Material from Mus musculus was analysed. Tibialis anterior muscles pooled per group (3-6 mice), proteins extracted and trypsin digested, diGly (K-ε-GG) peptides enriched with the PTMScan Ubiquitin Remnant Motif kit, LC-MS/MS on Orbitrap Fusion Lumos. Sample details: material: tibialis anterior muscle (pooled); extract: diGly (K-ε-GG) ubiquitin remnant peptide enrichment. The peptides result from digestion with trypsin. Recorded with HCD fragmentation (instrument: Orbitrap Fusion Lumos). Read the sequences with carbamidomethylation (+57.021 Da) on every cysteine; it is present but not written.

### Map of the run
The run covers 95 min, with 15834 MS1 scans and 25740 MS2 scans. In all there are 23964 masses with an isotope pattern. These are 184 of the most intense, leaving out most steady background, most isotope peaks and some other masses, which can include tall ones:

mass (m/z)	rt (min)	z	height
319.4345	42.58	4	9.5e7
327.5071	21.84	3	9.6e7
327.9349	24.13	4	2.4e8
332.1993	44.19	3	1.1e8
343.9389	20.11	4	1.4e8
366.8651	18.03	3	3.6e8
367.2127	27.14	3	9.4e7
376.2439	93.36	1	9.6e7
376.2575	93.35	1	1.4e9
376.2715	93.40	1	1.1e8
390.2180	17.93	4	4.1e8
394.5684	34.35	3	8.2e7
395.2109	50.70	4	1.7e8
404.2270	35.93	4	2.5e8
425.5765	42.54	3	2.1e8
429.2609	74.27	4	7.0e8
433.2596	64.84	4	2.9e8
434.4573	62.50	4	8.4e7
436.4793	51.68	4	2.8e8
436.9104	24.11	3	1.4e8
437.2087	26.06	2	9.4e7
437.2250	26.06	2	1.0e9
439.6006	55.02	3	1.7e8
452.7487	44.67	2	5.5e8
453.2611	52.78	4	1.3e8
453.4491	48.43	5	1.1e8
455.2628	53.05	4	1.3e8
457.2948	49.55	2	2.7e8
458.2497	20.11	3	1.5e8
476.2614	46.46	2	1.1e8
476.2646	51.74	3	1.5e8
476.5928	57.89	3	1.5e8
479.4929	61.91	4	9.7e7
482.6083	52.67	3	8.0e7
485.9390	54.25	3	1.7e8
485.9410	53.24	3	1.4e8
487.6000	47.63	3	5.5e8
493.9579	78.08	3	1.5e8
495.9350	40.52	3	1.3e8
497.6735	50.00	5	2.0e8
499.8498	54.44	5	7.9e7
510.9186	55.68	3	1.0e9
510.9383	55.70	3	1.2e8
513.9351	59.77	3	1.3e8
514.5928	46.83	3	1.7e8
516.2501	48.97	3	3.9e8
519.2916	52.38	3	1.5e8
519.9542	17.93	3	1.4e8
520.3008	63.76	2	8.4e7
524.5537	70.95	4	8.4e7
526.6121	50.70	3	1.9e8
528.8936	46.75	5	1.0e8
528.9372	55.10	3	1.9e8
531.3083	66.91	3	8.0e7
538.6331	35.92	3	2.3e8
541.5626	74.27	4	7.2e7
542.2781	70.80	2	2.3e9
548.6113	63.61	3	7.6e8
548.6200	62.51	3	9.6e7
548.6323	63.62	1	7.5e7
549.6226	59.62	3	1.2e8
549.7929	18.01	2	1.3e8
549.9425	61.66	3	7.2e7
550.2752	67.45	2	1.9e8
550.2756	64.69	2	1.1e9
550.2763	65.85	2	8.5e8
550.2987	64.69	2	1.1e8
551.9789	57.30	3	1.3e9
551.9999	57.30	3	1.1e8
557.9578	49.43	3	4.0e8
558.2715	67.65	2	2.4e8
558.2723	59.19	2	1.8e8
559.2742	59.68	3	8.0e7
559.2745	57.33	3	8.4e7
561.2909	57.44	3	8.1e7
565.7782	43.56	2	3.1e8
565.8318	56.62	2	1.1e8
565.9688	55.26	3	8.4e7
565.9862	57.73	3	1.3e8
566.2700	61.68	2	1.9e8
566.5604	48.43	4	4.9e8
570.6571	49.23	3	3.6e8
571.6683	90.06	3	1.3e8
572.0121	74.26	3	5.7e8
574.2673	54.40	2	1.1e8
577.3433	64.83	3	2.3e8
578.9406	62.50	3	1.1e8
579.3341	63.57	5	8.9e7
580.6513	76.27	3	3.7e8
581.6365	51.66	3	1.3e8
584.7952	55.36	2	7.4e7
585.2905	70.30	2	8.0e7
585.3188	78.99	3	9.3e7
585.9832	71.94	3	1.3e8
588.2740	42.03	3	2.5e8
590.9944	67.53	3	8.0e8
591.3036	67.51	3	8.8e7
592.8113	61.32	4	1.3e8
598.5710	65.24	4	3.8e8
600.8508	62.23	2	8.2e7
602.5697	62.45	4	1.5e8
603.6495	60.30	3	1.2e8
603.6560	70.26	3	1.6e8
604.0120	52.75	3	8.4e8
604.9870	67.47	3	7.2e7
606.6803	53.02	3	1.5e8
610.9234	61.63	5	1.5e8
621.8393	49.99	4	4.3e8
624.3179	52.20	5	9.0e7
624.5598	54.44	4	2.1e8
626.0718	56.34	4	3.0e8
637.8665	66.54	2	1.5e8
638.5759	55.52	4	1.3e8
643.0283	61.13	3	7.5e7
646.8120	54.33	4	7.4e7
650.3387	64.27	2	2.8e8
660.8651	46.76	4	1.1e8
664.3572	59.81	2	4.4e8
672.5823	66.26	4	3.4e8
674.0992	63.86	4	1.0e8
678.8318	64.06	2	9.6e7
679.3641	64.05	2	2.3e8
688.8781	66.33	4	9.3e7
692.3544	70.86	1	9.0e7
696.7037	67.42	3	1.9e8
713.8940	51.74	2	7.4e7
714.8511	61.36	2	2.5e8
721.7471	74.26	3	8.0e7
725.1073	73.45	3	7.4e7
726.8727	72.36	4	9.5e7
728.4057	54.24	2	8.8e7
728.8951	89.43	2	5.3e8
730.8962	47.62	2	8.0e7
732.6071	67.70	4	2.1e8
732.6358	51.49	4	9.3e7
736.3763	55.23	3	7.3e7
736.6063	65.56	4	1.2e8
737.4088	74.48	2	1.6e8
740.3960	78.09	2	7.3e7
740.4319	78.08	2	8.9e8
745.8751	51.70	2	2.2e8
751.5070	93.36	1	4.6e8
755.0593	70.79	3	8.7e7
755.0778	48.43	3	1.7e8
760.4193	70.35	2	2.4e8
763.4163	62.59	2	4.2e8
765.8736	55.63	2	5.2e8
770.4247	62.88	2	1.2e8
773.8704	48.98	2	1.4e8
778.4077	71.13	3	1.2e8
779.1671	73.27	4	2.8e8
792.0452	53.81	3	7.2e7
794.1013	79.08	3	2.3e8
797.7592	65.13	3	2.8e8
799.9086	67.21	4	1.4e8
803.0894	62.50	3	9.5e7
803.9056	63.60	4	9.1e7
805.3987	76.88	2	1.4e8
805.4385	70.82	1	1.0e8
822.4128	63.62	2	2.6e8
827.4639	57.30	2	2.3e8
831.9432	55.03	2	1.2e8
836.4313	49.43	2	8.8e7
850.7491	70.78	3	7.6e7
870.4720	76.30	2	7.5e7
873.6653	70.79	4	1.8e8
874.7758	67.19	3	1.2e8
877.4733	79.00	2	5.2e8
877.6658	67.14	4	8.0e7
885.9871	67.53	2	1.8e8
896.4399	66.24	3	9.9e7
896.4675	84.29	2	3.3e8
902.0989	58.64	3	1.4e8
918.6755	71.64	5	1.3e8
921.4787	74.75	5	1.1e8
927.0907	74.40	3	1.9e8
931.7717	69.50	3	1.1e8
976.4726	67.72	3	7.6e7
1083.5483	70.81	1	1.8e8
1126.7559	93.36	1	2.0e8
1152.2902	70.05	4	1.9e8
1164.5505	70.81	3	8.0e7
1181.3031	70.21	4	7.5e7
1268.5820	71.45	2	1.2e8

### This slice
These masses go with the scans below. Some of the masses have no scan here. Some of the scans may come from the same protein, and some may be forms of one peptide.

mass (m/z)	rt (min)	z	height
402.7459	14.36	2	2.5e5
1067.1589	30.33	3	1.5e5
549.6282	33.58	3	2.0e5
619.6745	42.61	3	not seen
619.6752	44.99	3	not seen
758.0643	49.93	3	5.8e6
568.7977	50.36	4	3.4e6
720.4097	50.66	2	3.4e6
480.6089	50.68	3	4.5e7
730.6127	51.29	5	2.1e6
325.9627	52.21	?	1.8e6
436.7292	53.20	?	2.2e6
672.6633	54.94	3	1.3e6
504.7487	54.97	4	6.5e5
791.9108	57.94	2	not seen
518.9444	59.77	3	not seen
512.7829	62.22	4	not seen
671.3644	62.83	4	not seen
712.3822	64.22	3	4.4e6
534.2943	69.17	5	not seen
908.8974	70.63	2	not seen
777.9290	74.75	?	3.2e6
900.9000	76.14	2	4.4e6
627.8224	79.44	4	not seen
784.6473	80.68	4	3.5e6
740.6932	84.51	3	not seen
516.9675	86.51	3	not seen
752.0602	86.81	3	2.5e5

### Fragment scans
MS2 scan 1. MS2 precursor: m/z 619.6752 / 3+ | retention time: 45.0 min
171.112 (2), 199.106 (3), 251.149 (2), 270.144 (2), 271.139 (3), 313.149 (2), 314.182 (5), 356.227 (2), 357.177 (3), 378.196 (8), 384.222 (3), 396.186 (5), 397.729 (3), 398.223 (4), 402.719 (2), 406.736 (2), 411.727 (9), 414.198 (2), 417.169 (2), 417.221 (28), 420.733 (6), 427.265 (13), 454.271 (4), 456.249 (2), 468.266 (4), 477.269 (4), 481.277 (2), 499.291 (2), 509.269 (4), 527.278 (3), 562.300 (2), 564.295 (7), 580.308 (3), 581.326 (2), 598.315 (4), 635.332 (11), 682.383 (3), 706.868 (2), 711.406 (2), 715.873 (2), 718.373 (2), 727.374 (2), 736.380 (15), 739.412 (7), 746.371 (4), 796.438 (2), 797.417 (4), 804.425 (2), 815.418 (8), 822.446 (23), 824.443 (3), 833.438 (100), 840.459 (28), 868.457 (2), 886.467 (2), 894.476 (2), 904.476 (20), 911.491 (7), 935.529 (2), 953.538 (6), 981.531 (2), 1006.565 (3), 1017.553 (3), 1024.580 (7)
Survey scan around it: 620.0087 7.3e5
What each peak is:
* 378.20 = y4
* 477.27 = y5
* 564.30 = y6
* 635.33 = y7
* 736.38 = y8
* 833.44 = y9
* 417.22 = y9²⁺
* 904.48 = y10
* 1017.55 = y11
* 715.87 = y16²⁺
* 314.18 = b2
* 427.27 = b3
* 682.38 = b6
* 739.41 = b7
* 840.46 = b8
* 420.73 = b8²⁺
* 953.54 = b9
* 1024.58 = b10
* 718.37 = y8-H2O
* 815.42 = y9-H2O
* 886.47 = y10-H2O
* 706.87 = y16-H2O²⁺
* 822.45 = b8-H2O
* 411.73 = b8-H2O²⁺
* 935.53 = b9-H2O
* 468.27 = b9-H2O²⁺
* 1006.57 = b10-H2O
* 171.11 = internal-PT-CO
* 199.11 = internal-PT
* 270.14 = internal-APT
* 313.15 = internal-PGTG
* 356.23 = internal-K(+114.04)I
* 357.18 = internal-PTAS
* 414.20 = internal-PGTGT
* 527.28 = internal-PGTGTL
Candidate: AK(+114.04)IPGTGTLAPTASVSGSK - 99%
Source protein: Reticulon-2 (Rtn2, O70622)

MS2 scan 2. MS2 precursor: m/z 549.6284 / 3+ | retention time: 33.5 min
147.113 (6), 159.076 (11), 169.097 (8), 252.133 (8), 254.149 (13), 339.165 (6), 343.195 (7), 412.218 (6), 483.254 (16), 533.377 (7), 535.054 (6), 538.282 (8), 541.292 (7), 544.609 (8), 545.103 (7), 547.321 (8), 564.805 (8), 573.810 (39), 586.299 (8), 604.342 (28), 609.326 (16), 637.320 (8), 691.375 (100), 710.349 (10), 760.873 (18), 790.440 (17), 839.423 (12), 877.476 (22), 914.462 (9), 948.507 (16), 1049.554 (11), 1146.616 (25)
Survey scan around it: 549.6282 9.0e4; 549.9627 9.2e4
What each peak is:
* 147.11 = y1
* 547.32 = y4
* 604.34 = y5
* 691.38 = y6
* 790.44 = y7
* 877.48 = y8
* 948.51 = y9
* 1049.55 = y10
* 1146.62 = y11
* 573.81 = y11²⁺
* 609.33 = y12²⁺
* 159.08 = b2
* 564.81 = y11-H2O²⁺
* 412.22 = b5-H2O
* 483.25 = b6-H2O
* 839.42 = b10-H2O
* 169.10 = internal-AP
* 343.20 = internal-GTLA
Candidate: GTGTLAPTASVSGSK(+114.04)AK - 99%
Source protein: Reticulon-2 (Rtn2, O70622)

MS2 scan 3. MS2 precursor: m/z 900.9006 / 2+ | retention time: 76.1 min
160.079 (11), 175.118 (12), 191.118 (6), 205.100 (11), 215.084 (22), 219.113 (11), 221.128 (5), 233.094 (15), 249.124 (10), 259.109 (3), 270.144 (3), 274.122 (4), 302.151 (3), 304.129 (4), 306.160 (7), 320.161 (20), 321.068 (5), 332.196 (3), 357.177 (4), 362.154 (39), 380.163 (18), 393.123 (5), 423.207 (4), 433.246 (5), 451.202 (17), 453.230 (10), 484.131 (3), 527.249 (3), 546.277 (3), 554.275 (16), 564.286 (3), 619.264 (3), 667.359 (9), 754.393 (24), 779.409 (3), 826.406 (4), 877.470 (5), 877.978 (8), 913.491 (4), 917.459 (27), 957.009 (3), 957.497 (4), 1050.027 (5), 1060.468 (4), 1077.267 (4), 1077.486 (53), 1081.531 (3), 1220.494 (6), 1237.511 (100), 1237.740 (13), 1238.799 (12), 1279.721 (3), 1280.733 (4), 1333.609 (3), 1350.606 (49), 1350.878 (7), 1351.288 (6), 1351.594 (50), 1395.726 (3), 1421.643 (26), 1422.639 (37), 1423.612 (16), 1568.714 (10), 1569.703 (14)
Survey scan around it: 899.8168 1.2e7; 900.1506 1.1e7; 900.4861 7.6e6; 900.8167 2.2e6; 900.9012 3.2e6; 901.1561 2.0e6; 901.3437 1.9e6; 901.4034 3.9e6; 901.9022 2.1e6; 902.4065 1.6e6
What each peak is:
* 175.12 = y1
* 306.16 = y2
* 453.23 = y3
* 554.28 = y4
* 667.36 = y5
* 754.39 = y6
* 917.46 = y7
* 1077.49 = y8
* 1237.51 = y9
* 619.26 = y9²⁺
* 1350.61 = y10
* 1421.64 = y11
* 1568.71 = y12
* 233.09 = b2
* 380.16 = b3
* 451.20 = b4
* 564.29 = b5
* 1060.47 = y8-NH3
* 1220.49 = y9-NH3
* 215.08 = b2-H2O
* 362.15 = b3-H2O
* 546.28 = b5-H2O
* 205.10 = a2
* 423.21 = a4
* 191.12 = internal-FA-CO
* 219.11 = internal-FA
* 221.13 = internal-TF-CO
* 249.12 = internal-TF
* 274.12 = internal-LC
* 302.15 = internal-TFA-H2O
* 320.16 = internal-TFA
* 321.07 = internal-CC
* 332.20 = internal-FAL
* 433.25 = internal-TFAL
* 484.13 = internal-CCY
* 1422.64 = y11 isotope
Candidate: MTFALCCYSLTFMR - 99%
Source protein: Mitochondrial pyruvate carrier 1 (Mpc1, P63030)

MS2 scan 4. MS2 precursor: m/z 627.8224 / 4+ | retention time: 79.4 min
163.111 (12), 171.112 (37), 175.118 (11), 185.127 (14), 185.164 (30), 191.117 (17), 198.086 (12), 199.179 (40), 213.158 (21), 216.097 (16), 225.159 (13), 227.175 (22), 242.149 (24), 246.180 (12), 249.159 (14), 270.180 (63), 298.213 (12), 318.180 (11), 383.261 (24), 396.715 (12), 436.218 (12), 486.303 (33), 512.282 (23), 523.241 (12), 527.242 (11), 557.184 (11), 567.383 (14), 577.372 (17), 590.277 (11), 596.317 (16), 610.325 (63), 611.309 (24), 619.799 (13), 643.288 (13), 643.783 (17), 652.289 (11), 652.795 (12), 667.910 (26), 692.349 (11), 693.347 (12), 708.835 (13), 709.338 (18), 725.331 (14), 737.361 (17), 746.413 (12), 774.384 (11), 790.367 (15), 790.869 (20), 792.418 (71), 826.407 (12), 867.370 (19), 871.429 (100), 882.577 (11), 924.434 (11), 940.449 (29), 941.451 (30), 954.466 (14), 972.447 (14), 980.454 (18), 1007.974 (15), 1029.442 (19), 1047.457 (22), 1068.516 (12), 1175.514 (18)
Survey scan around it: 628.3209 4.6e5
What each peak is: no ion series assigned
Candidate: no reliable match

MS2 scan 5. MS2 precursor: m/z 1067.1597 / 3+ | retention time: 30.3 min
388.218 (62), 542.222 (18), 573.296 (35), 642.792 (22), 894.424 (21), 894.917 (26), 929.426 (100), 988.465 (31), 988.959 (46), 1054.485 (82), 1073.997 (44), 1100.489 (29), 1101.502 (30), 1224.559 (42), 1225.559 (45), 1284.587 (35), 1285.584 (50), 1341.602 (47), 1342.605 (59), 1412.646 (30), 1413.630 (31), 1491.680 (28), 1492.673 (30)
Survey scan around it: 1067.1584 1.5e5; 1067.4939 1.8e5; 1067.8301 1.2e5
What each peak is: no ion series assigned
Candidate: unassigned

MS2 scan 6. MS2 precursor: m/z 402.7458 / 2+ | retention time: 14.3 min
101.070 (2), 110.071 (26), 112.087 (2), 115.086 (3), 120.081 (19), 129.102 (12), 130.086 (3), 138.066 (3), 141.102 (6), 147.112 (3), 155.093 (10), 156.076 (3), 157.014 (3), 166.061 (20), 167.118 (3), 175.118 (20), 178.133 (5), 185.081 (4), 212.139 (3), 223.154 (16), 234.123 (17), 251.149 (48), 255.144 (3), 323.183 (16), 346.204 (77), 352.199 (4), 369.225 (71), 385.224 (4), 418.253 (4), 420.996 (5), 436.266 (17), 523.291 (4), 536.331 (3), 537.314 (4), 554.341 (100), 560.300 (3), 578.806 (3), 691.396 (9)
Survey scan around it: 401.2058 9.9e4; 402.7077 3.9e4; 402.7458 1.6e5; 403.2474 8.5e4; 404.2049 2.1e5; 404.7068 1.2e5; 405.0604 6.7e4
What each peak is:
* 147.11 = y1
* 554.34 = y5
* 691.40 = y6
* 346.20 = y6²⁺
* 251.15 = b2
* 129.10 = y1-H2O
* 130.09 = y1-NH3
* 537.31 = y5-NH3
* 223.15 = a2
* 110.07 = imm H
* 112.09 = imm R-NH3
Candidate: IHPRGPK - 45%
Source protein: Glycerophosphoinositol inositolphosphodiesterase GDPD2 (Gdpd2, Q9ESM6), if the peptide is right

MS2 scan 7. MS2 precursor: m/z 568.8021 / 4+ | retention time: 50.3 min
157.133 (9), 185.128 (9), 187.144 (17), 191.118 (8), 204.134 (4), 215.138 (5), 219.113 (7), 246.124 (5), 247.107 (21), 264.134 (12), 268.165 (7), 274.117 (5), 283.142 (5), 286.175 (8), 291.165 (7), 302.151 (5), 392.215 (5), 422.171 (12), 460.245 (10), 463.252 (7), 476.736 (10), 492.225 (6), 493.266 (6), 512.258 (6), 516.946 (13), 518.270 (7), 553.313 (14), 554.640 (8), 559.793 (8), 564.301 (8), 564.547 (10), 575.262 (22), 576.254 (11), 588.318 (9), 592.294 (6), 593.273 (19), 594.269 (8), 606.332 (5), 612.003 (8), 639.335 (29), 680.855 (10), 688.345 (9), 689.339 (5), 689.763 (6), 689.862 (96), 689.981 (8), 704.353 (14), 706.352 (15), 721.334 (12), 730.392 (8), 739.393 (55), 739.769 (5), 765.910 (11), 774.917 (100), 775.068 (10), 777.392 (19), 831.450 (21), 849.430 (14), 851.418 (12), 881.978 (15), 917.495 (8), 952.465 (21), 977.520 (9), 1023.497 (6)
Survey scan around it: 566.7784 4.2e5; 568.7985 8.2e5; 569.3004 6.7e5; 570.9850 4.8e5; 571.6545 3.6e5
What each peak is:
* 204.13 = y2
* 291.17 = y3
* 392.22 = y4
* 463.25 = y5
* 215.14 = b2
* 639.34 = b11²⁺
* 739.39 = b13²⁺
* 493.27 = b13³⁺
* 774.92 = b14²⁺
* 516.95 = b14³⁺
* 706.35 = y7-H2O
* 777.39 = y8-H2O
* 977.52 = y10-H2O
* 730.39 = b13-H2O²⁺
* 765.91 = b14-H2O²⁺
* 187.14 = a2
* 564.30 = prec-H2O⁴⁺
* 564.55 = prec-NH3⁴⁺
Candidate: TICLVTGTRKM(+15.99)LSAFNATSGK - 90%
Source protein: Protein FAM234B (Fam234b, Q8BYI8)

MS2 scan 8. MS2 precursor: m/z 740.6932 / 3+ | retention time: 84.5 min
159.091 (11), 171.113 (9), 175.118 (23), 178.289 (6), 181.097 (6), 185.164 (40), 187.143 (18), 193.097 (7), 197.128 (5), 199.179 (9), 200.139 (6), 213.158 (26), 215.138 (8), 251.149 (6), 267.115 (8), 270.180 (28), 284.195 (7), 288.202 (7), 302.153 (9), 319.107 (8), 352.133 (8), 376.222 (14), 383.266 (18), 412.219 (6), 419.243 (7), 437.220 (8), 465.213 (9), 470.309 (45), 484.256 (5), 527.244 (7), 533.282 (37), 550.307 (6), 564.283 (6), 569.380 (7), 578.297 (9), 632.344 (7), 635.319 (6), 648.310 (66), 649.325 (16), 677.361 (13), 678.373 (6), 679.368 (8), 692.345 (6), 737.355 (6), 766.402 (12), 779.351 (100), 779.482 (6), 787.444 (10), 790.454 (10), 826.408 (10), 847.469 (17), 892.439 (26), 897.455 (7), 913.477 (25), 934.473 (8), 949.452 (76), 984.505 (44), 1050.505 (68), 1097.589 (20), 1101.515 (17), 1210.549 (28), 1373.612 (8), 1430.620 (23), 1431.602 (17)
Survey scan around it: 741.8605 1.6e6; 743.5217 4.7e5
What each peak is:
* 175.12 = y1
* 288.20 = y2
* 419.24 = y3
* 533.28 = y4
* 648.31 = y5
* 779.35 = y6
* 892.44 = y7
* 949.45 = y8
* 1050.51 = y9
* 1210.55 = y10
* 1373.61 = y11
* 1430.62 = y12
* 213.16 = b2
* 376.22 = b3
* 564.28 = b5
* 677.36 = b6
* 790.45 = b7
* 847.47 = b8
* 185.16 = a2
* 284.20 = internal-GLL
* 302.15 = internal-MGL
* 319.11 = internal-CTG
* 352.13 = internal-YMG
* 465.21 = internal-YMGL
Candidate: LVYMGLLGYCTGLMDNMLR - 99%
Source protein: NADH dehydrogenase [ubiquinone] 1 subunit C2 (Ndufc2, Q9CQ54)
Likely interfering peptide: GLVLIAFSQYLQK (2+, m/z 740.43): b2 171.11, b3 270.18, b4 383.27, y6 766.40, y7 913.48, y8 984.51, y9 1097.59

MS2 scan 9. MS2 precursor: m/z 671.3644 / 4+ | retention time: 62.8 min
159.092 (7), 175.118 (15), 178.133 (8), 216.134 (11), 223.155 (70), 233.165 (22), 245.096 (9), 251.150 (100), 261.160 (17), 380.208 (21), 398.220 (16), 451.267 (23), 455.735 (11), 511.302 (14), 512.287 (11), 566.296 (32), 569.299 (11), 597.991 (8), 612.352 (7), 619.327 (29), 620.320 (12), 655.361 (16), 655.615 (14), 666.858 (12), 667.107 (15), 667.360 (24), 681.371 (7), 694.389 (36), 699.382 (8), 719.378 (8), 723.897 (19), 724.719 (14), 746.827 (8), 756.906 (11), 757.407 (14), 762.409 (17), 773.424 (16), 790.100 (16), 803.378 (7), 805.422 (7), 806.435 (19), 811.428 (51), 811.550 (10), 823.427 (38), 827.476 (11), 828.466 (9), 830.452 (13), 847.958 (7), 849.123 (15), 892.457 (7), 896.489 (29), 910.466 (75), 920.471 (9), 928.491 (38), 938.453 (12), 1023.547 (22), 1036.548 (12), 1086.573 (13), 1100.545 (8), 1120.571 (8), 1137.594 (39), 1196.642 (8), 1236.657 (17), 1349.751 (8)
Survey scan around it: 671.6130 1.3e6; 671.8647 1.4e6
What each peak is:
* 175.12 = y1
* 451.27 = y3
* 566.30 = y4
* 694.39 = y5
* 823.43 = y6
* 910.47 = y7
* 455.74 = y7²⁺
* 1023.55 = y8
* 512.29 = y8²⁺
* 1137.59 = y9
* 569.30 = y9²⁺
* 1236.66 = y10
* 1349.75 = y11
* 756.91 = y12²⁺
* 806.44 = y13²⁺
* 928.49 = y15²⁺
* 619.33 = y15³⁺
* 1086.57 = y18²⁺
* 724.72 = y18³⁺
* 762.41 = y19³⁺
* 811.43 = y20³⁺
* 849.12 = y21³⁺
* 251.15 = b2
* 398.22 = b3
* 511.30 = b4
* 612.35 = b5
* 699.38 = b6
* 827.48 = b7
* 667.36 = b11²⁺
* 723.90 = b12²⁺
* 773.42 = b13²⁺
* 830.45 = b14²⁺
* 805.42 = y6-H2O
* 892.46 = y7-H2O
* 1120.57 = y9-NH3
* 896.49 = y15-CH4SO²⁺
* 380.21 = b3-H2O
* 681.37 = b6-H2O
* 223.16 = a2
* 655.36 = prec-CH4SO⁴⁺
* 666.86 = prec-H2O⁴⁺
* 667.11 = prec-NH3⁴⁺
* 216.13 = internal-SK
* 233.17 = internal-LF-CO
* 245.10 = internal-PM(+15.99)
* 261.16 = internal-LF
* 719.38 = internal-PM(+15.99)VYLV
* 655.62 = prec-CH4SO⁴⁺ isotope
* 757.41 = y12²⁺ isotope
Candidate: HLFLTSKPM(+15.99)VYLVNLSEKDYIR - 99%
Source protein: Obg-like ATPase 1 (Ola1, Q9CZ30)

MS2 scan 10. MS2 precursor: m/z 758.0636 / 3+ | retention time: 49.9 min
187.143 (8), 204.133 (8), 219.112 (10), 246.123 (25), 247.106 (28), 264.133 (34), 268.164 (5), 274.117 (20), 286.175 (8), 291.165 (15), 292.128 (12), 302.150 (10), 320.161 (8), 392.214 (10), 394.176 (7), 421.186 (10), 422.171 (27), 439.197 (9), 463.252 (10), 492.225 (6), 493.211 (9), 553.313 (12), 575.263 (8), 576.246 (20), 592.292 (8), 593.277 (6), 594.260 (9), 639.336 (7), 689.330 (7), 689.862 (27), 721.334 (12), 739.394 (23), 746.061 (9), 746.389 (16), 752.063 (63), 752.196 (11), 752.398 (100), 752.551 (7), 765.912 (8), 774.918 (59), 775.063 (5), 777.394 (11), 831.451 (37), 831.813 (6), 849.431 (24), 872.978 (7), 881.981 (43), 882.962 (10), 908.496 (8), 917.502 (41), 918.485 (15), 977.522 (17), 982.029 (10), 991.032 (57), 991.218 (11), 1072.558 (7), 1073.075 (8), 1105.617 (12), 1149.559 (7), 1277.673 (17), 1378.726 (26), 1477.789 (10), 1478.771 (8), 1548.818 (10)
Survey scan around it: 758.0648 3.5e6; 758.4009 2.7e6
Same neutral mass as scan 7, at another charge and at about the same time. Recurring here: that scan's b11²⁺, b13²⁺, b14²⁺, y2, y3, y4 and y5.
What each peak is:
* 204.13 = y2
* 291.17 = y3
* 392.21 = y4
* 463.25 = y5
* 1277.67 = b11
* 639.34 = b11²⁺
* 1477.79 = b13
* 739.39 = b13²⁺
* 1548.82 = b14
* 774.92 = b14²⁺
* 777.39 = y8-H2O
* 977.52 = y10-H2O
* 765.91 = b14-H2O²⁺
* 187.14 = a2
* 752.06 = prec-H2O³⁺
* 752.40 = prec-NH3³⁺
Candidate: TICLVTGTRKM(+15.99)LSAFNATSGK - 90%
Source protein: Protein FAM234B (Fam234b, Q8BYI8)

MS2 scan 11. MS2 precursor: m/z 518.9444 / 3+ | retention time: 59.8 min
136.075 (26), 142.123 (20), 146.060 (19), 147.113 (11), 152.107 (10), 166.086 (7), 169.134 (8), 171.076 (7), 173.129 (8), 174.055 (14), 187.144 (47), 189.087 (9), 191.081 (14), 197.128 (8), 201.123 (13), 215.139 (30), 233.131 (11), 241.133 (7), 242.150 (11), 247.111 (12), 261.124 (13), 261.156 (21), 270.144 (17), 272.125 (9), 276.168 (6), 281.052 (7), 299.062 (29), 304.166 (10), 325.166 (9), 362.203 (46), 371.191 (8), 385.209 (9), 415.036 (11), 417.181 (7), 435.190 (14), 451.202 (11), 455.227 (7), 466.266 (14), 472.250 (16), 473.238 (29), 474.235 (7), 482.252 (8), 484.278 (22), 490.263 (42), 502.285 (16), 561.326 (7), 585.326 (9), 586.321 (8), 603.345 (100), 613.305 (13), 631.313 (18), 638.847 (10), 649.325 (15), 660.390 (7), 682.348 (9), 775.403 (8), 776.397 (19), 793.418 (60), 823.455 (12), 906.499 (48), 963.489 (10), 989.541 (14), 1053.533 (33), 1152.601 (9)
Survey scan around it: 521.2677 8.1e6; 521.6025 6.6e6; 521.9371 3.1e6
What each peak is:
* 147.11 = y1
* 261.16 = y2
* 362.20 = y3
* 490.26 = y4
* 603.35 = y5
* 793.42 = y6
* 906.50 = y7
* 1053.53 = y8
* 1152.60 = y9
* 215.14 = b2
* 502.29 = b5
* 649.33 = b6
* 472.25 = y4-H2O
* 473.24 = y4-NH3
* 585.33 = y5-H2O
* 586.32 = y5-NH3
* 775.40 = y6-H2O
* 776.40 = y6-NH3
* 989.54 = y8-CH4SO
* 197.13 = b2-H2O
* 385.21 = b4-H2O
* 484.28 = b5-H2O
* 631.31 = b6-H2O
* 187.14 = a2
* 171.08 = internal-TS-H2O
* 173.13 = internal-TV-CO
* 189.09 = internal-TS
* 201.12 = internal-TV
* 233.13 = internal-M(+15.99)L-CO
* 242.15 = internal-LQ
* 247.11 = internal-VM(+15.99)
* 261.12 = internal-M(+15.99)L
* 276.17 = internal-LW(+3.99)-CO
* 304.17 = internal-LW(+3.99)
* 435.19 = internal-STVM(+15.99)
* 451.20 = internal-M(+15.99)LW(+3.99)
Candidate: LTSTVM(+15.99)LW(+3.99)LQTNK - 90%
Source protein: F-actin-capping protein subunit beta (Capzb, P47757)

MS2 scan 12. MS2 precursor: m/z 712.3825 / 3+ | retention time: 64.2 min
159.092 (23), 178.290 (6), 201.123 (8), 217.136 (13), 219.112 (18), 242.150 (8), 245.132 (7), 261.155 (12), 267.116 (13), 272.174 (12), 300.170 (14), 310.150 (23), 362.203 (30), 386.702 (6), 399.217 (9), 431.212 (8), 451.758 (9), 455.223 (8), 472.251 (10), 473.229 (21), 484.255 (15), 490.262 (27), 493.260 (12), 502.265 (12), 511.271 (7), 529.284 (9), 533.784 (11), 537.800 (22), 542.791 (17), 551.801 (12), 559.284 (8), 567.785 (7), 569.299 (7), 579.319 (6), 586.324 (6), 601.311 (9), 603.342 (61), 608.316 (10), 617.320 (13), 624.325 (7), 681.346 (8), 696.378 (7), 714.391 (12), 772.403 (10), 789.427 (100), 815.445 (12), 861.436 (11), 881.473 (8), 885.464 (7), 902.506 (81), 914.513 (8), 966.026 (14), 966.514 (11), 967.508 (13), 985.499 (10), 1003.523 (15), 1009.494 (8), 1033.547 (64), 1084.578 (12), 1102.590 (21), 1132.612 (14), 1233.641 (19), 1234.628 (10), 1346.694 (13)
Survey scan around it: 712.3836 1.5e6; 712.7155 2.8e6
Against scan 11, this peptide measures about 580.31 Da heavier. The peaks in common include that scan's y2, y3, y4 and y5.
What each peak is:
* 261.16 = y2
* 362.20 = y3
* 490.26 = y4
* 603.34 = y5
* 789.43 = y6
* 902.51 = y7
* 451.76 = y7²⁺
* 1033.55 = y8
* 1132.61 = y9
* 310.15 = b3
* 601.31 = b5
* 714.39 = b6
* 815.45 = b7
* 1003.52 = b9
* 502.27 = b9²⁺
* 1102.59 = b10
* 551.80 = b10²⁺
* 1233.64 = b11
* 617.32 = b11²⁺
* 1346.69 = b12
* 472.25 = y4-H2O
* 473.23 = y4-NH3
* 586.32 = y5-NH3
* 772.40 = y6-NH3
* 386.70 = y6-NH3²⁺
* 696.38 = b6-H2O
* 399.22 = b7-H2O²⁺
* 985.50 = b9-H2O
* 493.26 = b9-H2O²⁺
* 1084.58 = b10-H2O
* 542.79 = b10-H2O²⁺
* 608.32 = b11-H2O²⁺
* 201.12 = internal-TV
* 217.14 = internal-ML-CO
* 242.15 = internal-LQ
* 245.13 = internal-ML
* 272.17 = internal-LW-CO
* 300.17 = internal-LW
* 431.21 = internal-MLW
* 159.09 = imm W
Candidate: TAHYKLTSTVMLWLQTNK - 99%
Source protein: F-actin-capping protein subunit beta (Capzb, P47757)

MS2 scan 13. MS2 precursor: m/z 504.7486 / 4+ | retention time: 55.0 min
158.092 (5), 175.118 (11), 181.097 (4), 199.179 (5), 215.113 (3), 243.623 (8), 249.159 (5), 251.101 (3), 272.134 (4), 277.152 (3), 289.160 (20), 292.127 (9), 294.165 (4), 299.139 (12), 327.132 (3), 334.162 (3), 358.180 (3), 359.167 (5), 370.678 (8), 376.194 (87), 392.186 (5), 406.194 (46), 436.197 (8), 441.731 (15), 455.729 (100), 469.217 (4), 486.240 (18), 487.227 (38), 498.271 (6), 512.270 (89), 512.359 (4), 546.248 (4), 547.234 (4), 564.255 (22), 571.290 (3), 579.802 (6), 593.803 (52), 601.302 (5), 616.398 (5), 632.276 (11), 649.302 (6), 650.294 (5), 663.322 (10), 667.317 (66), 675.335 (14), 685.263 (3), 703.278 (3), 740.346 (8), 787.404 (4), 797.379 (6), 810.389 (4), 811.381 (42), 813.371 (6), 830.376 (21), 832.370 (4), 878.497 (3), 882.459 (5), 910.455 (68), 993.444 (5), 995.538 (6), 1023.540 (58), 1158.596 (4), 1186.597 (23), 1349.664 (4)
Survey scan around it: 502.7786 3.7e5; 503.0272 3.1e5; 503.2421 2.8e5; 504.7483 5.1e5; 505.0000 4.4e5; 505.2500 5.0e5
What each peak is:
* 175.12 = y1
* 289.16 = y3
* 376.19 = y4
* 667.32 = y6
* 334.16 = y6²⁺
* 830.38 = y7
* 993.44 = y8
* 813.37 = y14²⁺
* 294.17 = b2
* 740.35 = b6
* 370.68 = b6²⁺
* 811.38 = b7
* 406.19 = b7²⁺
* 910.46 = b8
* 455.73 = b8²⁺
* 1023.54 = b9
* 512.27 = b9²⁺
* 1186.60 = b10
* 593.80 = b10²⁺
* 1349.66 = b11
* 675.34 = b11²⁺
* 158.09 = y1-NH3
* 215.11 = y2-NH3
* 272.13 = y3-NH3
* 358.18 = y4-H2O
* 359.17 = y4-NH3
* 486.24 = y5-H2O
* 487.23 = y5-NH3
* 243.62 = y5-H2O²⁺
* 649.30 = y6-H2O
* 650.29 = y6-NH3
* 882.46 = a8
* 995.54 = a9
* 1158.60 = a10
* 249.16 = internal-LY-CO
* 277.15 = internal-LY
* 292.13 = internal-YQ
* 299.14 = internal-YY-CO
* 327.13 = internal-YY
Candidate: HRPSFDAVLYYYQSGGR - 99%
Source protein: Potassium voltage-gated channel subfamily A member 7 (Kcna7, Q17ST2)

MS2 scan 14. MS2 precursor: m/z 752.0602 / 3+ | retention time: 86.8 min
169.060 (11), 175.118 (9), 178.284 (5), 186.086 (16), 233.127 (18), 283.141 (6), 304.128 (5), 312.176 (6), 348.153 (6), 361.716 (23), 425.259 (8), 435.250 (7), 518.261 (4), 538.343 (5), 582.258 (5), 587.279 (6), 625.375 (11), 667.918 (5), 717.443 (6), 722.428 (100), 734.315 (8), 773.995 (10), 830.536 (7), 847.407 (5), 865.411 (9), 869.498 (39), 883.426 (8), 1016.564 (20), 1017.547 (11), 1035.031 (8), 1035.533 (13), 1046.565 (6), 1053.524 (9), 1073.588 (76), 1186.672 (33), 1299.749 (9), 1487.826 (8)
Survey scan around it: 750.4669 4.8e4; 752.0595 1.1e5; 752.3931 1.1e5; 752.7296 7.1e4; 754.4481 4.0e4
What each peak is:
* 175.12 = y1
* 312.18 = y2
* 425.26 = y3
* 538.34 = y4
* 625.38 = y5
* 722.43 = y6
* 361.72 = y6²⁺
* 869.50 = y7
* 435.25 = y7²⁺
* 1016.56 = y8
* 1073.59 = y9
* 1186.67 = y10
* 1299.75 = y11
* 1487.83 = y13
* 1035.03 = y18²⁺
* 186.09 = b2
* 283.14 = b3
* 169.06 = b2-NH3
* 348.15 = internal-PYS
* 1035.53 = y18²⁺ isotope
Candidate: ANPYSSFSTLLGFFPSIIHR - 99%
Source protein: NADH-ubiquinone oxidoreductase chain 5 (Mtnd5, P03921)

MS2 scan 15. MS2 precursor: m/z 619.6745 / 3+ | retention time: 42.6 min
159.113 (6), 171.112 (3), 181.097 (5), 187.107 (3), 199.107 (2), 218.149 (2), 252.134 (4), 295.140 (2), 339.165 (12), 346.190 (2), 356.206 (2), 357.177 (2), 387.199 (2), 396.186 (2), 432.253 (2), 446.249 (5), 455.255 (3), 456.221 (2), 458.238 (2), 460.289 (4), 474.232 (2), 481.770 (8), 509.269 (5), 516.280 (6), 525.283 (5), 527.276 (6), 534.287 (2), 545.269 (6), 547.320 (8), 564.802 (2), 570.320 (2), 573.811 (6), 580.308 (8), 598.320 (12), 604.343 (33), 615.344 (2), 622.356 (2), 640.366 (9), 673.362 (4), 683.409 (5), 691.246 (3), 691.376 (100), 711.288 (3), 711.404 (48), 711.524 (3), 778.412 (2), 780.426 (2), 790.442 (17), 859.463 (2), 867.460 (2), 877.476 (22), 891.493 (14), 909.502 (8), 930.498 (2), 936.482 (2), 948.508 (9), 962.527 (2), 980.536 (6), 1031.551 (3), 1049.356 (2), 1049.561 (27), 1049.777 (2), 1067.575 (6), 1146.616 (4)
Relative to scan 2, the neutral mass is about 210.14 Da heavier. The peaks in common include scan 2's y5, y6, y7, y8, y9, y10, y11 and y11²⁺.
What each peak is:
* 218.15 = y2
* 460.29 = y3
* 547.32 = y4
* 604.34 = y5
* 691.38 = y6
* 346.19 = y6²⁺
* 790.44 = y7
* 877.48 = y8
* 948.51 = y9
* 1049.56 = y10
* 525.28 = y10²⁺
* 1146.62 = y11
* 573.81 = y11²⁺
* 527.28 = b6
* 640.37 = b7
* 711.40 = b8
* 909.50 = b10
* 980.54 = b11
* 1067.58 = b12
* 673.36 = y6-H2O
* 859.46 = y8-H2O
* 930.50 = y9-H2O
* 1031.55 = y10-H2O
* 516.28 = y10-H2O²⁺
* 564.80 = y11-H2O²⁺
* 509.27 = b6-H2O
* 622.36 = b7-H2O
* 891.49 = b10-H2O
* 962.53 = b11-H2O
* 683.41 = a8
* 159.11 = internal-SV-CO
* 171.11 = internal-PT-CO
* 181.10 = internal-PT-H2O
* 187.11 = internal-SV
* 199.11 = internal-PT
* 357.18 = internal-PTAS
* 387.20 = internal-GSK(+114.04)
* 458.24 = internal-GSK(+114.04)A
* 474.23 = internal-SGSK(+114.04)
Candidate: IPGTGTLAPTASVSGSK(+114.04)AK - 98%
Source protein: Reticulon-2 (Rtn2, O70622)

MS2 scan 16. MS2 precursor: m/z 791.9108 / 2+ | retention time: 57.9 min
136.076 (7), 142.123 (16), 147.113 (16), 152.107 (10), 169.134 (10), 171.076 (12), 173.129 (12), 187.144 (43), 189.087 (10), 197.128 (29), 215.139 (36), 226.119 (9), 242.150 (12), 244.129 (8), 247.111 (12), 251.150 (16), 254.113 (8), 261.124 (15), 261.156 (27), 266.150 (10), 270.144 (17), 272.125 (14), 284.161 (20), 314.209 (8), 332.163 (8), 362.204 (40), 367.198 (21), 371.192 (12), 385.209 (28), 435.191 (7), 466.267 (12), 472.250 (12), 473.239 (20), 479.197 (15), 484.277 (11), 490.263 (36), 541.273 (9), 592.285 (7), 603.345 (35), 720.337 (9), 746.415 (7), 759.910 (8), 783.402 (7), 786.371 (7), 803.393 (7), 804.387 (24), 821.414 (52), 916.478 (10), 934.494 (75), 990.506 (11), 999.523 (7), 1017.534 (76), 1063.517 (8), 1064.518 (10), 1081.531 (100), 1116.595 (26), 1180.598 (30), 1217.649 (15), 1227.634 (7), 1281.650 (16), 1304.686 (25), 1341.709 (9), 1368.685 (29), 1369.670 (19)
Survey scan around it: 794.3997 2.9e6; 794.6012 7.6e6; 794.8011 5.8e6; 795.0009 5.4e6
Relative to scan 11, the neutral mass is about 28.00 Da heavier. Shared peaks include scan 11's b2, y1, y2, y3, y4 and y5. Moved by the same mass: that scan's y6 to 821.41, y7 to 934.49, y8 to 1081.53, y9 to 1180.60.
What each peak is:
* 147.11 = y1
* 261.16 = y2
* 362.20 = y3
* 490.26 = y4
* 603.35 = y5
* 821.41 = y6
* 934.49 = y7
* 1081.53 = y8
* 541.27 = y8²⁺
* 1180.60 = y9
* 1281.65 = y10
* 1368.69 = y11
* 215.14 = b2
* 244.13 = y2-NH3
* 472.25 = y4-H2O
* 473.24 = y4-NH3
* 804.39 = y6-NH3
* 916.48 = y7-H2O
* 1017.53 = y8-CH4SO
* 1063.52 = y8-H2O
* 1064.52 = y8-NH3
* 1217.65 = y10-CH4SO
* 1304.69 = y11-CH4SO
* 197.13 = b2-H2O
* 284.16 = b3-H2O
* 385.21 = b4-H2O
* 484.28 = b5-H2O
* 187.14 = a2
* 759.91 = prec-CH4SO²⁺
* 783.40 = prec-NH3²⁺
* 171.08 = internal-TS-H2O
* 189.09 = internal-TS
* 242.15 = internal-LQ
* 247.11 = internal-VM(+15.99)
* 332.16 = internal-LW(+31.99)
* 435.19 = internal-STVM(+15.99)
* 479.20 = internal-M(+15.99)LW(+31.99)
Candidate: LTSTVM(+15.99)LW(+31.99)LQTNK - 90%
Source protein: F-actin-capping protein subunit beta (Capzb, P47757)

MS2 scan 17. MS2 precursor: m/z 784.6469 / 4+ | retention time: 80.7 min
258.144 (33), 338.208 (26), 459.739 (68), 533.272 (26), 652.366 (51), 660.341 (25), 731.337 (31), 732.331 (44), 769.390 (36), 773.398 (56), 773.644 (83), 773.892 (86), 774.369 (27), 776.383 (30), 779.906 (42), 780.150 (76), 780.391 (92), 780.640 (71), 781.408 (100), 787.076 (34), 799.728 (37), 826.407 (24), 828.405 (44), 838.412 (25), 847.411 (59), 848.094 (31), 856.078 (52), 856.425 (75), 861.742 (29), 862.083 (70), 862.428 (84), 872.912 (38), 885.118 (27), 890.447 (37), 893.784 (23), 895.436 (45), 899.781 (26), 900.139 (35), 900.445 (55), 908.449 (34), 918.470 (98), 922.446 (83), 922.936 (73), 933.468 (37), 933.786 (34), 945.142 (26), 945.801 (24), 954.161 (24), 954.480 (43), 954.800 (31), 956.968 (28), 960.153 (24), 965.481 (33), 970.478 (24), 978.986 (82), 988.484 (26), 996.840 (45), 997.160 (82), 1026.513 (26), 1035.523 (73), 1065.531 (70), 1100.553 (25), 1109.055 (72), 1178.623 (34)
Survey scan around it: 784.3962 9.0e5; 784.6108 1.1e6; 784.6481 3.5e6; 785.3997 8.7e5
What each peak is: no ion series assigned
Candidate: not identified

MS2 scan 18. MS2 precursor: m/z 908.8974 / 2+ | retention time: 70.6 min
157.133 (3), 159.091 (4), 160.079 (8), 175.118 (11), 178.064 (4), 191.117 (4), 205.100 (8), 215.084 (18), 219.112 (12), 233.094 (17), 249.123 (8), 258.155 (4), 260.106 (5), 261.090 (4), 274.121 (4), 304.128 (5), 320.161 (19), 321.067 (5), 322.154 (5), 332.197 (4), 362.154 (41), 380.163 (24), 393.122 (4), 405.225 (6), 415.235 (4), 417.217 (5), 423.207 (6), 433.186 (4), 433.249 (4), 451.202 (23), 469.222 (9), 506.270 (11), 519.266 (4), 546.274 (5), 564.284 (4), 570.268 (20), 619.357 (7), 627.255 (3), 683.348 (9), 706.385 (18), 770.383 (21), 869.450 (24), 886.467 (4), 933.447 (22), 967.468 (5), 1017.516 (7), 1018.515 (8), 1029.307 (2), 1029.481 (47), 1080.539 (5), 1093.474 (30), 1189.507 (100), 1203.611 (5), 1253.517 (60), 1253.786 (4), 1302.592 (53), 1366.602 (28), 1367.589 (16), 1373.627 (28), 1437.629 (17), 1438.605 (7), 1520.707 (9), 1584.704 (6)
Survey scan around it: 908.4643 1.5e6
Against scan 3, this peptide measures about 15.99 Da heavier. Recurring here: scan 3's b2, b3, b4, b5 and y1. Shifted by that mass: that scan's y2 to 322.15, y3 to 469.22, y4 to 570.27, y5 to 683.35, y6 to 770.38.
What each peak is:
* 175.12 = y1
* 322.15 = y2
* 469.22 = y3
* 570.27 = y4
* 683.35 = y5
* 770.38 = y6
* 933.45 = y7
* 1093.47 = y8
* 1253.52 = y9
* 627.26 = y9²⁺
* 1366.60 = y10
* 1437.63 = y11
* 1584.70 = y12
* 233.09 = b2
* 380.16 = b3
* 451.20 = b4
* 564.28 = b5
* 258.16 = y2-CH4SO
* 405.23 = y3-CH4SO
* 506.27 = y4-CH4SO
* 619.36 = y5-CH4SO
* 706.39 = y6-CH4SO
* 869.45 = y7-CH4SO
* 1029.48 = y8-CH4SO
* 1189.51 = y9-CH4SO
* 1302.59 = y10-CH4SO
* 1373.63 = y11-CH4SO
* 1520.71 = y12-CH4SO
* 215.08 = b2-H2O
* 362.15 = b3-H2O
* 433.19 = b4-H2O
* 546.27 = b5-H2O
* 205.10 = a2
* 423.21 = a4
* 191.12 = internal-FA-CO
* 219.11 = internal-FA
* 249.12 = internal-TF
* 274.12 = internal-LC
* 320.16 = internal-TFA
* 321.07 = internal-CC
* 332.20 = internal-FAL
Candidate: MTFALCCYSLTFM(+15.99)R - 99%
Source protein: Mitochondrial pyruvate carrier 1 (Mpc1, P63030)

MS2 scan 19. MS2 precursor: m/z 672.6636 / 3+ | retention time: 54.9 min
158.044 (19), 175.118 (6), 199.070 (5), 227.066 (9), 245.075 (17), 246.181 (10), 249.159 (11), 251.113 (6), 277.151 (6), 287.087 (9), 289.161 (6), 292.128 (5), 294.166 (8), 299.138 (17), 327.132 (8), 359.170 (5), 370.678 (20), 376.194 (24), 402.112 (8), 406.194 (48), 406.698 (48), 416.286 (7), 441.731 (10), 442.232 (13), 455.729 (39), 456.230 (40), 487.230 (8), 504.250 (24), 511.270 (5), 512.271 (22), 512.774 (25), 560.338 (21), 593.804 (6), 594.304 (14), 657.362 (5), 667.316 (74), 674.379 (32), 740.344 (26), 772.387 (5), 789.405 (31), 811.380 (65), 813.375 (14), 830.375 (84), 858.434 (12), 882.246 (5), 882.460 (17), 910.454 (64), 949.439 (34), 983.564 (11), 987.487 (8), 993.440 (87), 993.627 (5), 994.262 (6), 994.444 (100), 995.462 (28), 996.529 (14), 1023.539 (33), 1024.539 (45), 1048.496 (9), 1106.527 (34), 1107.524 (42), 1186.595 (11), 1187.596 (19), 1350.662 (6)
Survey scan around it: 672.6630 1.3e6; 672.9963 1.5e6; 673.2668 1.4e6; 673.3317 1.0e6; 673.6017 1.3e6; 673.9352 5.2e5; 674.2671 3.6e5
Same neutral mass as scan 13, in a different charge state and at about the same time. The peaks in common include scan 13's b10²⁺, y1, y3, y4, y6, y7, y8 and y14²⁺.
What each peak is:
* 175.12 = y1
* 289.16 = y3
* 376.19 = y4
* 504.25 = y5
* 667.32 = y6
* 830.38 = y7
* 993.44 = y8
* 1106.53 = y9
* 813.38 = y14²⁺
* 294.17 = b2
* 740.34 = b6
* 370.68 = b6²⁺
* 811.38 = b7
* 406.19 = b7²⁺
* 910.45 = b8
* 455.73 = b8²⁺
* 1023.54 = b9
* 512.27 = b9²⁺
* 1186.60 = b10
* 593.80 = b10²⁺
* 359.17 = y4-NH3
* 487.23 = y5-NH3
* 882.46 = a8
* 292.13 = internal-YQ
* 299.14 = internal-YY-CO
* 327.13 = internal-YY
* 406.70 = b7²⁺ isotope
* 456.23 = b8²⁺ isotope
* 512.77 = b9²⁺ isotope
* 994.44 = y8 isotope
* 1107.52 = y9 isotope
Candidate: HRPSFDAVLYYYQSGGR - 99%
Source protein: Potassium voltage-gated channel subfamily A member 7 (Kcna7, Q17ST2)

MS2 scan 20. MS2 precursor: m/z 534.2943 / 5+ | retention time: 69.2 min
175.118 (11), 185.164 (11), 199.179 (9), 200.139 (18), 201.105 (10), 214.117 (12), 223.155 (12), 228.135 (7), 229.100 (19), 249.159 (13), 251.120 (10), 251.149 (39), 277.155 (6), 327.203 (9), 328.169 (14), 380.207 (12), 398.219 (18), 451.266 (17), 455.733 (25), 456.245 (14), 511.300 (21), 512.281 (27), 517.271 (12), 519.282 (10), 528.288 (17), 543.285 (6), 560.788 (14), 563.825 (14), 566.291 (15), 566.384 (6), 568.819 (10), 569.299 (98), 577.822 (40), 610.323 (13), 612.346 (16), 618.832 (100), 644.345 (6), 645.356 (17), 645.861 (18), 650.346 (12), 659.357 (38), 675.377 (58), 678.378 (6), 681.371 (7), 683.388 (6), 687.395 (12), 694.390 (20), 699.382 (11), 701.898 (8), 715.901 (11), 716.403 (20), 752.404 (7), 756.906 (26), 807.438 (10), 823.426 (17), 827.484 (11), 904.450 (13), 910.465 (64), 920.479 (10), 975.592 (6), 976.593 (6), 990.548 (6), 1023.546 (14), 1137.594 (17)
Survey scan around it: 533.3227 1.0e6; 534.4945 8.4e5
What each peak is:
* 175.12 = y1
* 451.27 = y3
* 566.29 = y4
* 694.39 = y5
* 823.43 = y6
* 910.47 = y7
* 455.73 = y7²⁺
* 1023.55 = y8
* 512.28 = y8²⁺
* 1137.59 = y9
* 569.30 = y9²⁺
* 618.83 = y10²⁺
* 675.38 = y11²⁺
* 756.91 = y12²⁺
* 920.48 = y15²⁺
* 251.15 = b2
* 398.22 = b3
* 511.30 = b4
* 612.35 = b5
* 699.38 = b6
* 827.48 = b7
* 528.29 = b9²⁺
* 577.82 = b10²⁺
* 659.36 = b11²⁺
* 715.90 = b12²⁺
* 560.79 = y9-NH3²⁺
* 610.32 = y10-NH3²⁺
* 380.21 = b3-H2O
* 681.37 = b6-H2O
* 519.28 = b9-H2O²⁺
* 568.82 = b10-H2O²⁺
* 650.35 = b11-H2O²⁺
* 223.16 = a2
* 200.14 = internal-NL-CO
* 201.11 = internal-PM-CO
* 214.12 = internal-VN
* 228.14 = internal-NL
* 229.10 = internal-PM
* 249.16 = internal-YL-CO
* 277.16 = internal-YL
* 327.20 = internal-LVN
* 328.17 = internal-PMV
* 716.40 = b12²⁺ isotope
Candidate: HLFLTSKPMVYLVNLSEKDYIR isolated at M+1 - 99%
Source protein: Obg-like ATPase 1 (Ola1, Q9CZ30)

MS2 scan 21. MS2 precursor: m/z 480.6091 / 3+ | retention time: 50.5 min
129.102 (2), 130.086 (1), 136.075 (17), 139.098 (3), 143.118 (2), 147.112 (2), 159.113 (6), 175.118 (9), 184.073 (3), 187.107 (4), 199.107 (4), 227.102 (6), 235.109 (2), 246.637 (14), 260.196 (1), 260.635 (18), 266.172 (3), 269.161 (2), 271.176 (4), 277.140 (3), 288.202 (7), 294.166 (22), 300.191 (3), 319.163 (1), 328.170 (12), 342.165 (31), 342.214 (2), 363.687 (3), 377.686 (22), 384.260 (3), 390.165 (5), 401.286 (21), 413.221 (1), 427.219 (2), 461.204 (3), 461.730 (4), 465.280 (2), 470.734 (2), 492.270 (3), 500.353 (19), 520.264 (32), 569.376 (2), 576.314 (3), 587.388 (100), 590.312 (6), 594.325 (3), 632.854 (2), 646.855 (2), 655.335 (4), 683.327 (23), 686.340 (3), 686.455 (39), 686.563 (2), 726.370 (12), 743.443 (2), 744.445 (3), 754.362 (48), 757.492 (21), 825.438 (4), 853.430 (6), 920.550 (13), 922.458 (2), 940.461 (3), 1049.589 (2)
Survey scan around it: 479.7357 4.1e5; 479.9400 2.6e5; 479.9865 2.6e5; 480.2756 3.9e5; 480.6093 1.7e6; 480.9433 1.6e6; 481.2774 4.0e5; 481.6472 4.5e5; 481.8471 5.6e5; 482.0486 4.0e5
What each peak is:
* 175.12 = y1
* 288.20 = y2
* 401.29 = y3
* 500.35 = y4
* 587.39 = y5
* 686.46 = y6
* 757.49 = y7
* 920.55 = y8
* 1049.59 = y9
* 294.17 = b2
* 520.26 = b4
* 260.64 = b4²⁺
* 683.33 = b5
* 342.17 = b5²⁺
* 754.36 = b6
* 377.69 = b6²⁺
* 853.43 = b7
* 427.22 = b7²⁺
* 940.46 = b8
* 470.73 = b8²⁺
* 271.18 = y2-NH3
* 384.26 = y3-NH3
* 569.38 = y5-H2O
* 277.14 = b2-NH3
* 187.11 = b3-H2O²⁺
* 922.46 = b8-H2O
* 461.73 = b8-H2O²⁺
* 266.17 = a2
* 492.27 = a4
* 726.37 = a6
* 825.44 = a7
* 199.11 = internal-PE-CO
* 227.10 = internal-PE
* 235.11 = internal-YA
* 300.19 = internal-SVL
* 390.17 = internal-PEY
* 461.20 = internal-PEYA
* 136.08 = imm Y
Candidate: RHPEYAVSVLLR - 99%
Source protein: Albumin (ALB, P02769, Bos taurus), a common contaminant

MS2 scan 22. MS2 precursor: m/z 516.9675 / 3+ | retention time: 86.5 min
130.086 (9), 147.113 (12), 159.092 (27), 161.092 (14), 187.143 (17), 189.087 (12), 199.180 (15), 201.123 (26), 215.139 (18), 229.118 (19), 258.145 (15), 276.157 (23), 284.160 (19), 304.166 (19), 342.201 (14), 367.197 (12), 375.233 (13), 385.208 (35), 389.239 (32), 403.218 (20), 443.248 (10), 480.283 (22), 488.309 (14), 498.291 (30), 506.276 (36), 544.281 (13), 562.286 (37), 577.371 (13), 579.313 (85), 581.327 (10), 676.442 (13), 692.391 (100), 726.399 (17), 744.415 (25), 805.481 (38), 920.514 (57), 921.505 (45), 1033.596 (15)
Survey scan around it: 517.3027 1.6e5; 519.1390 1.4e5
What each peak is:
* 147.11 = y1
* 276.16 = y2
* 389.24 = y3
* 579.31 = y4
* 692.39 = y5
* 805.48 = y6
* 920.51 = y7
* 1033.60 = y8
* 189.09 = b2
* 403.22 = b4
* 744.42 = b7
* 130.09 = y1-NH3
* 258.15 = y2-H2O
* 562.29 = y4-NH3
* 284.16 = b3-H2O
* 385.21 = b4-H2O
* 498.29 = b5-H2O
* 726.40 = b7-H2O
* 161.09 = a2
* 187.14 = internal-LT-CO
* 201.12 = internal-SL
* 215.14 = internal-LT
* 229.12 = internal-LD
* 304.17 = internal-IW(+3.99)
* 342.20 = internal-LLD
* 443.25 = internal-TLLD
* 159.09 = imm W
Candidate: TSLTLLDLIW(+3.99)LEK - 90%
Source protein: NADH-ubiquinone oxidoreductase chain 5 (Mtnd5, P03921)

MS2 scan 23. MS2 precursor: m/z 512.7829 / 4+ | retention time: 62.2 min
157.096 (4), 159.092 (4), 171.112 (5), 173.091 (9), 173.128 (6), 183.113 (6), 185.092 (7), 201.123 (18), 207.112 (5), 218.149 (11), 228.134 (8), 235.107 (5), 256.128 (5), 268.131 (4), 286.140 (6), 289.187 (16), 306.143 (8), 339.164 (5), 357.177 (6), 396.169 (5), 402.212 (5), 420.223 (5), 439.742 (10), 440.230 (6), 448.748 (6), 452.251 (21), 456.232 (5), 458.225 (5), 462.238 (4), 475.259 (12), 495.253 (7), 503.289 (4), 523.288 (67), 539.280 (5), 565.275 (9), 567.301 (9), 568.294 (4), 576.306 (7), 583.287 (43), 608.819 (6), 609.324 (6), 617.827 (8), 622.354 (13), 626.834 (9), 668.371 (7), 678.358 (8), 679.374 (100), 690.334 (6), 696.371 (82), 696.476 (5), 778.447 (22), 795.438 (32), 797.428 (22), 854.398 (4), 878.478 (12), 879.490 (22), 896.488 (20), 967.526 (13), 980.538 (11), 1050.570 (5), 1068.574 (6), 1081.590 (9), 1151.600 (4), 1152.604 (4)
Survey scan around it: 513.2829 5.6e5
What each peak is:
* 218.15 = y2
* 289.19 = y3
* 452.25 = y4
* 523.29 = y5
* 622.35 = y6
* 679.37 = y7
* 778.45 = y8
* 879.49 = y9
* 980.54 = y10
* 1081.59 = y11
* 420.22 = b4
* 583.29 = b5
* 696.37 = b6
* 795.44 = b7
* 896.49 = b8
* 448.75 = b8²⁺
* 967.53 = b9
* 1068.57 = b10
* 201.12 = y2-NH3
* 402.21 = b4-H2O
* 565.28 = b5-H2O
* 678.36 = b6-H2O
* 878.48 = b8-H2O
* 439.74 = b8-H2O²⁺
* 440.23 = b8-NH3²⁺
* 475.26 = b9-H2O²⁺
* 1050.57 = b10-H2O
* 1151.60 = b11-H2O
* 576.31 = b11-H2O²⁺
* 626.83 = b12-H2O²⁺
* 157.10 = internal-VG
* 171.11 = internal-VA
* 173.09 = internal-TA
* 207.11 = internal-FS-CO
* 228.13 = internal-GVA
* 235.11 = internal-FS
* 306.14 = internal-AYA
* 1152.60 = b11-H2O isotope
Candidate: KGFSYLVTATTTVGVAYAAK - 99%
Source protein: Cytochrome b-c1 complex subunit Rieske, mitochondrial (Uqcrfs1, Q9CR68)

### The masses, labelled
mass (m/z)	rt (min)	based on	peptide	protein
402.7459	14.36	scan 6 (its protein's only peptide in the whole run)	IHPRGPK (only a guess)	Gdpd2, if the peptide is right (rests on one peptide)
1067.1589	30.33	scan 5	unknown	-
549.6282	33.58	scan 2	GTGTLAPTASVSGSK(+114.04)AK	Rtn2
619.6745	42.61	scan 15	IPGTGTLAPTASVSGSK(+114.04)AK	Rtn2
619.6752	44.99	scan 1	AK(+114.04)IPGTGTLAPTASVSGSK	Rtn2
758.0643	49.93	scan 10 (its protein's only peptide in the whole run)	TICLVTGTRKM(+15.99)LSAFNATSGK	Fam234b (rests on one peptide)
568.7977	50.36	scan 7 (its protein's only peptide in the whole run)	TICLVTGTRKM(+15.99)LSAFNATSGK	Fam234b (rests on one peptide)
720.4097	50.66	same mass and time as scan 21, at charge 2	RHPEYAVSVLLR	ALB of Bos taurus, a contaminant
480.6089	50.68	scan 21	RHPEYAVSVLLR	ALB of Bos taurus, a contaminant
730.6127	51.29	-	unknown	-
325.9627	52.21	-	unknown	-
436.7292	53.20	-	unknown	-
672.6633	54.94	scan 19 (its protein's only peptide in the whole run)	HRPSFDAVLYYYQSGGR	Kcna7 (rests on one peptide)
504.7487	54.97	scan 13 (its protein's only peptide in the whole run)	HRPSFDAVLYYYQSGGR	Kcna7 (rests on one peptide)
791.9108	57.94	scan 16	LTSTVM(+15.99)LW(+31.99)LQTNK	Capzb
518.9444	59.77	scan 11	LTSTVM(+15.99)LW(+3.99)LQTNK	Capzb
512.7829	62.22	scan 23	KGFSYLVTATTTVGVAYAAK	Uqcrfs1
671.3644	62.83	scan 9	HLFLTSKPM(+15.99)VYLVNLSEKDYIR	Ola1
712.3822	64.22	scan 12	TAHYKLTSTVMLWLQTNK	Capzb
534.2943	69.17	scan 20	HLFLTSKPMVYLVNLSEKDYIR isolated at M+1	Ola1
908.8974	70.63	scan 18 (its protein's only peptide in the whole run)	MTFALCCYSLTFM(+15.99)R	Mpc1 (rests on one peptide)
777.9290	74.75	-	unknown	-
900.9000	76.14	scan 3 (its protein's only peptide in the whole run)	MTFALCCYSLTFMR	Mpc1 (rests on one peptide)
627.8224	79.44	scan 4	unknown	-
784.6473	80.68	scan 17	unknown	-
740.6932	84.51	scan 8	LVYMGLLGYCTGLMDNMLR	Ndufc2
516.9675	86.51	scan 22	TSLTLLDLIW(+3.99)LEK	Mtnd5
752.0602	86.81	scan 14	ANPYSSFSTLLGFFPSIIHR	Mtnd5

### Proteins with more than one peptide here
- Scans 1, 2 and 15: 3 peptides of Reticulon-2 (Rtn2, O70622). These scans cover residues 449-469 of its 471 residues.
- Scans 11, 12 and 16: 2 peptides of F-actin-capping protein subunit beta (Capzb, P47757). These scans cover residues 164-181 of its 277 residues.
- Scans 14 and 22: 2 peptides of NADH-ubiquinone oxidoreductase chain 5 (Mtnd5, P03921). These scans cover residues 516-535 and 548-560 of its 607 residues.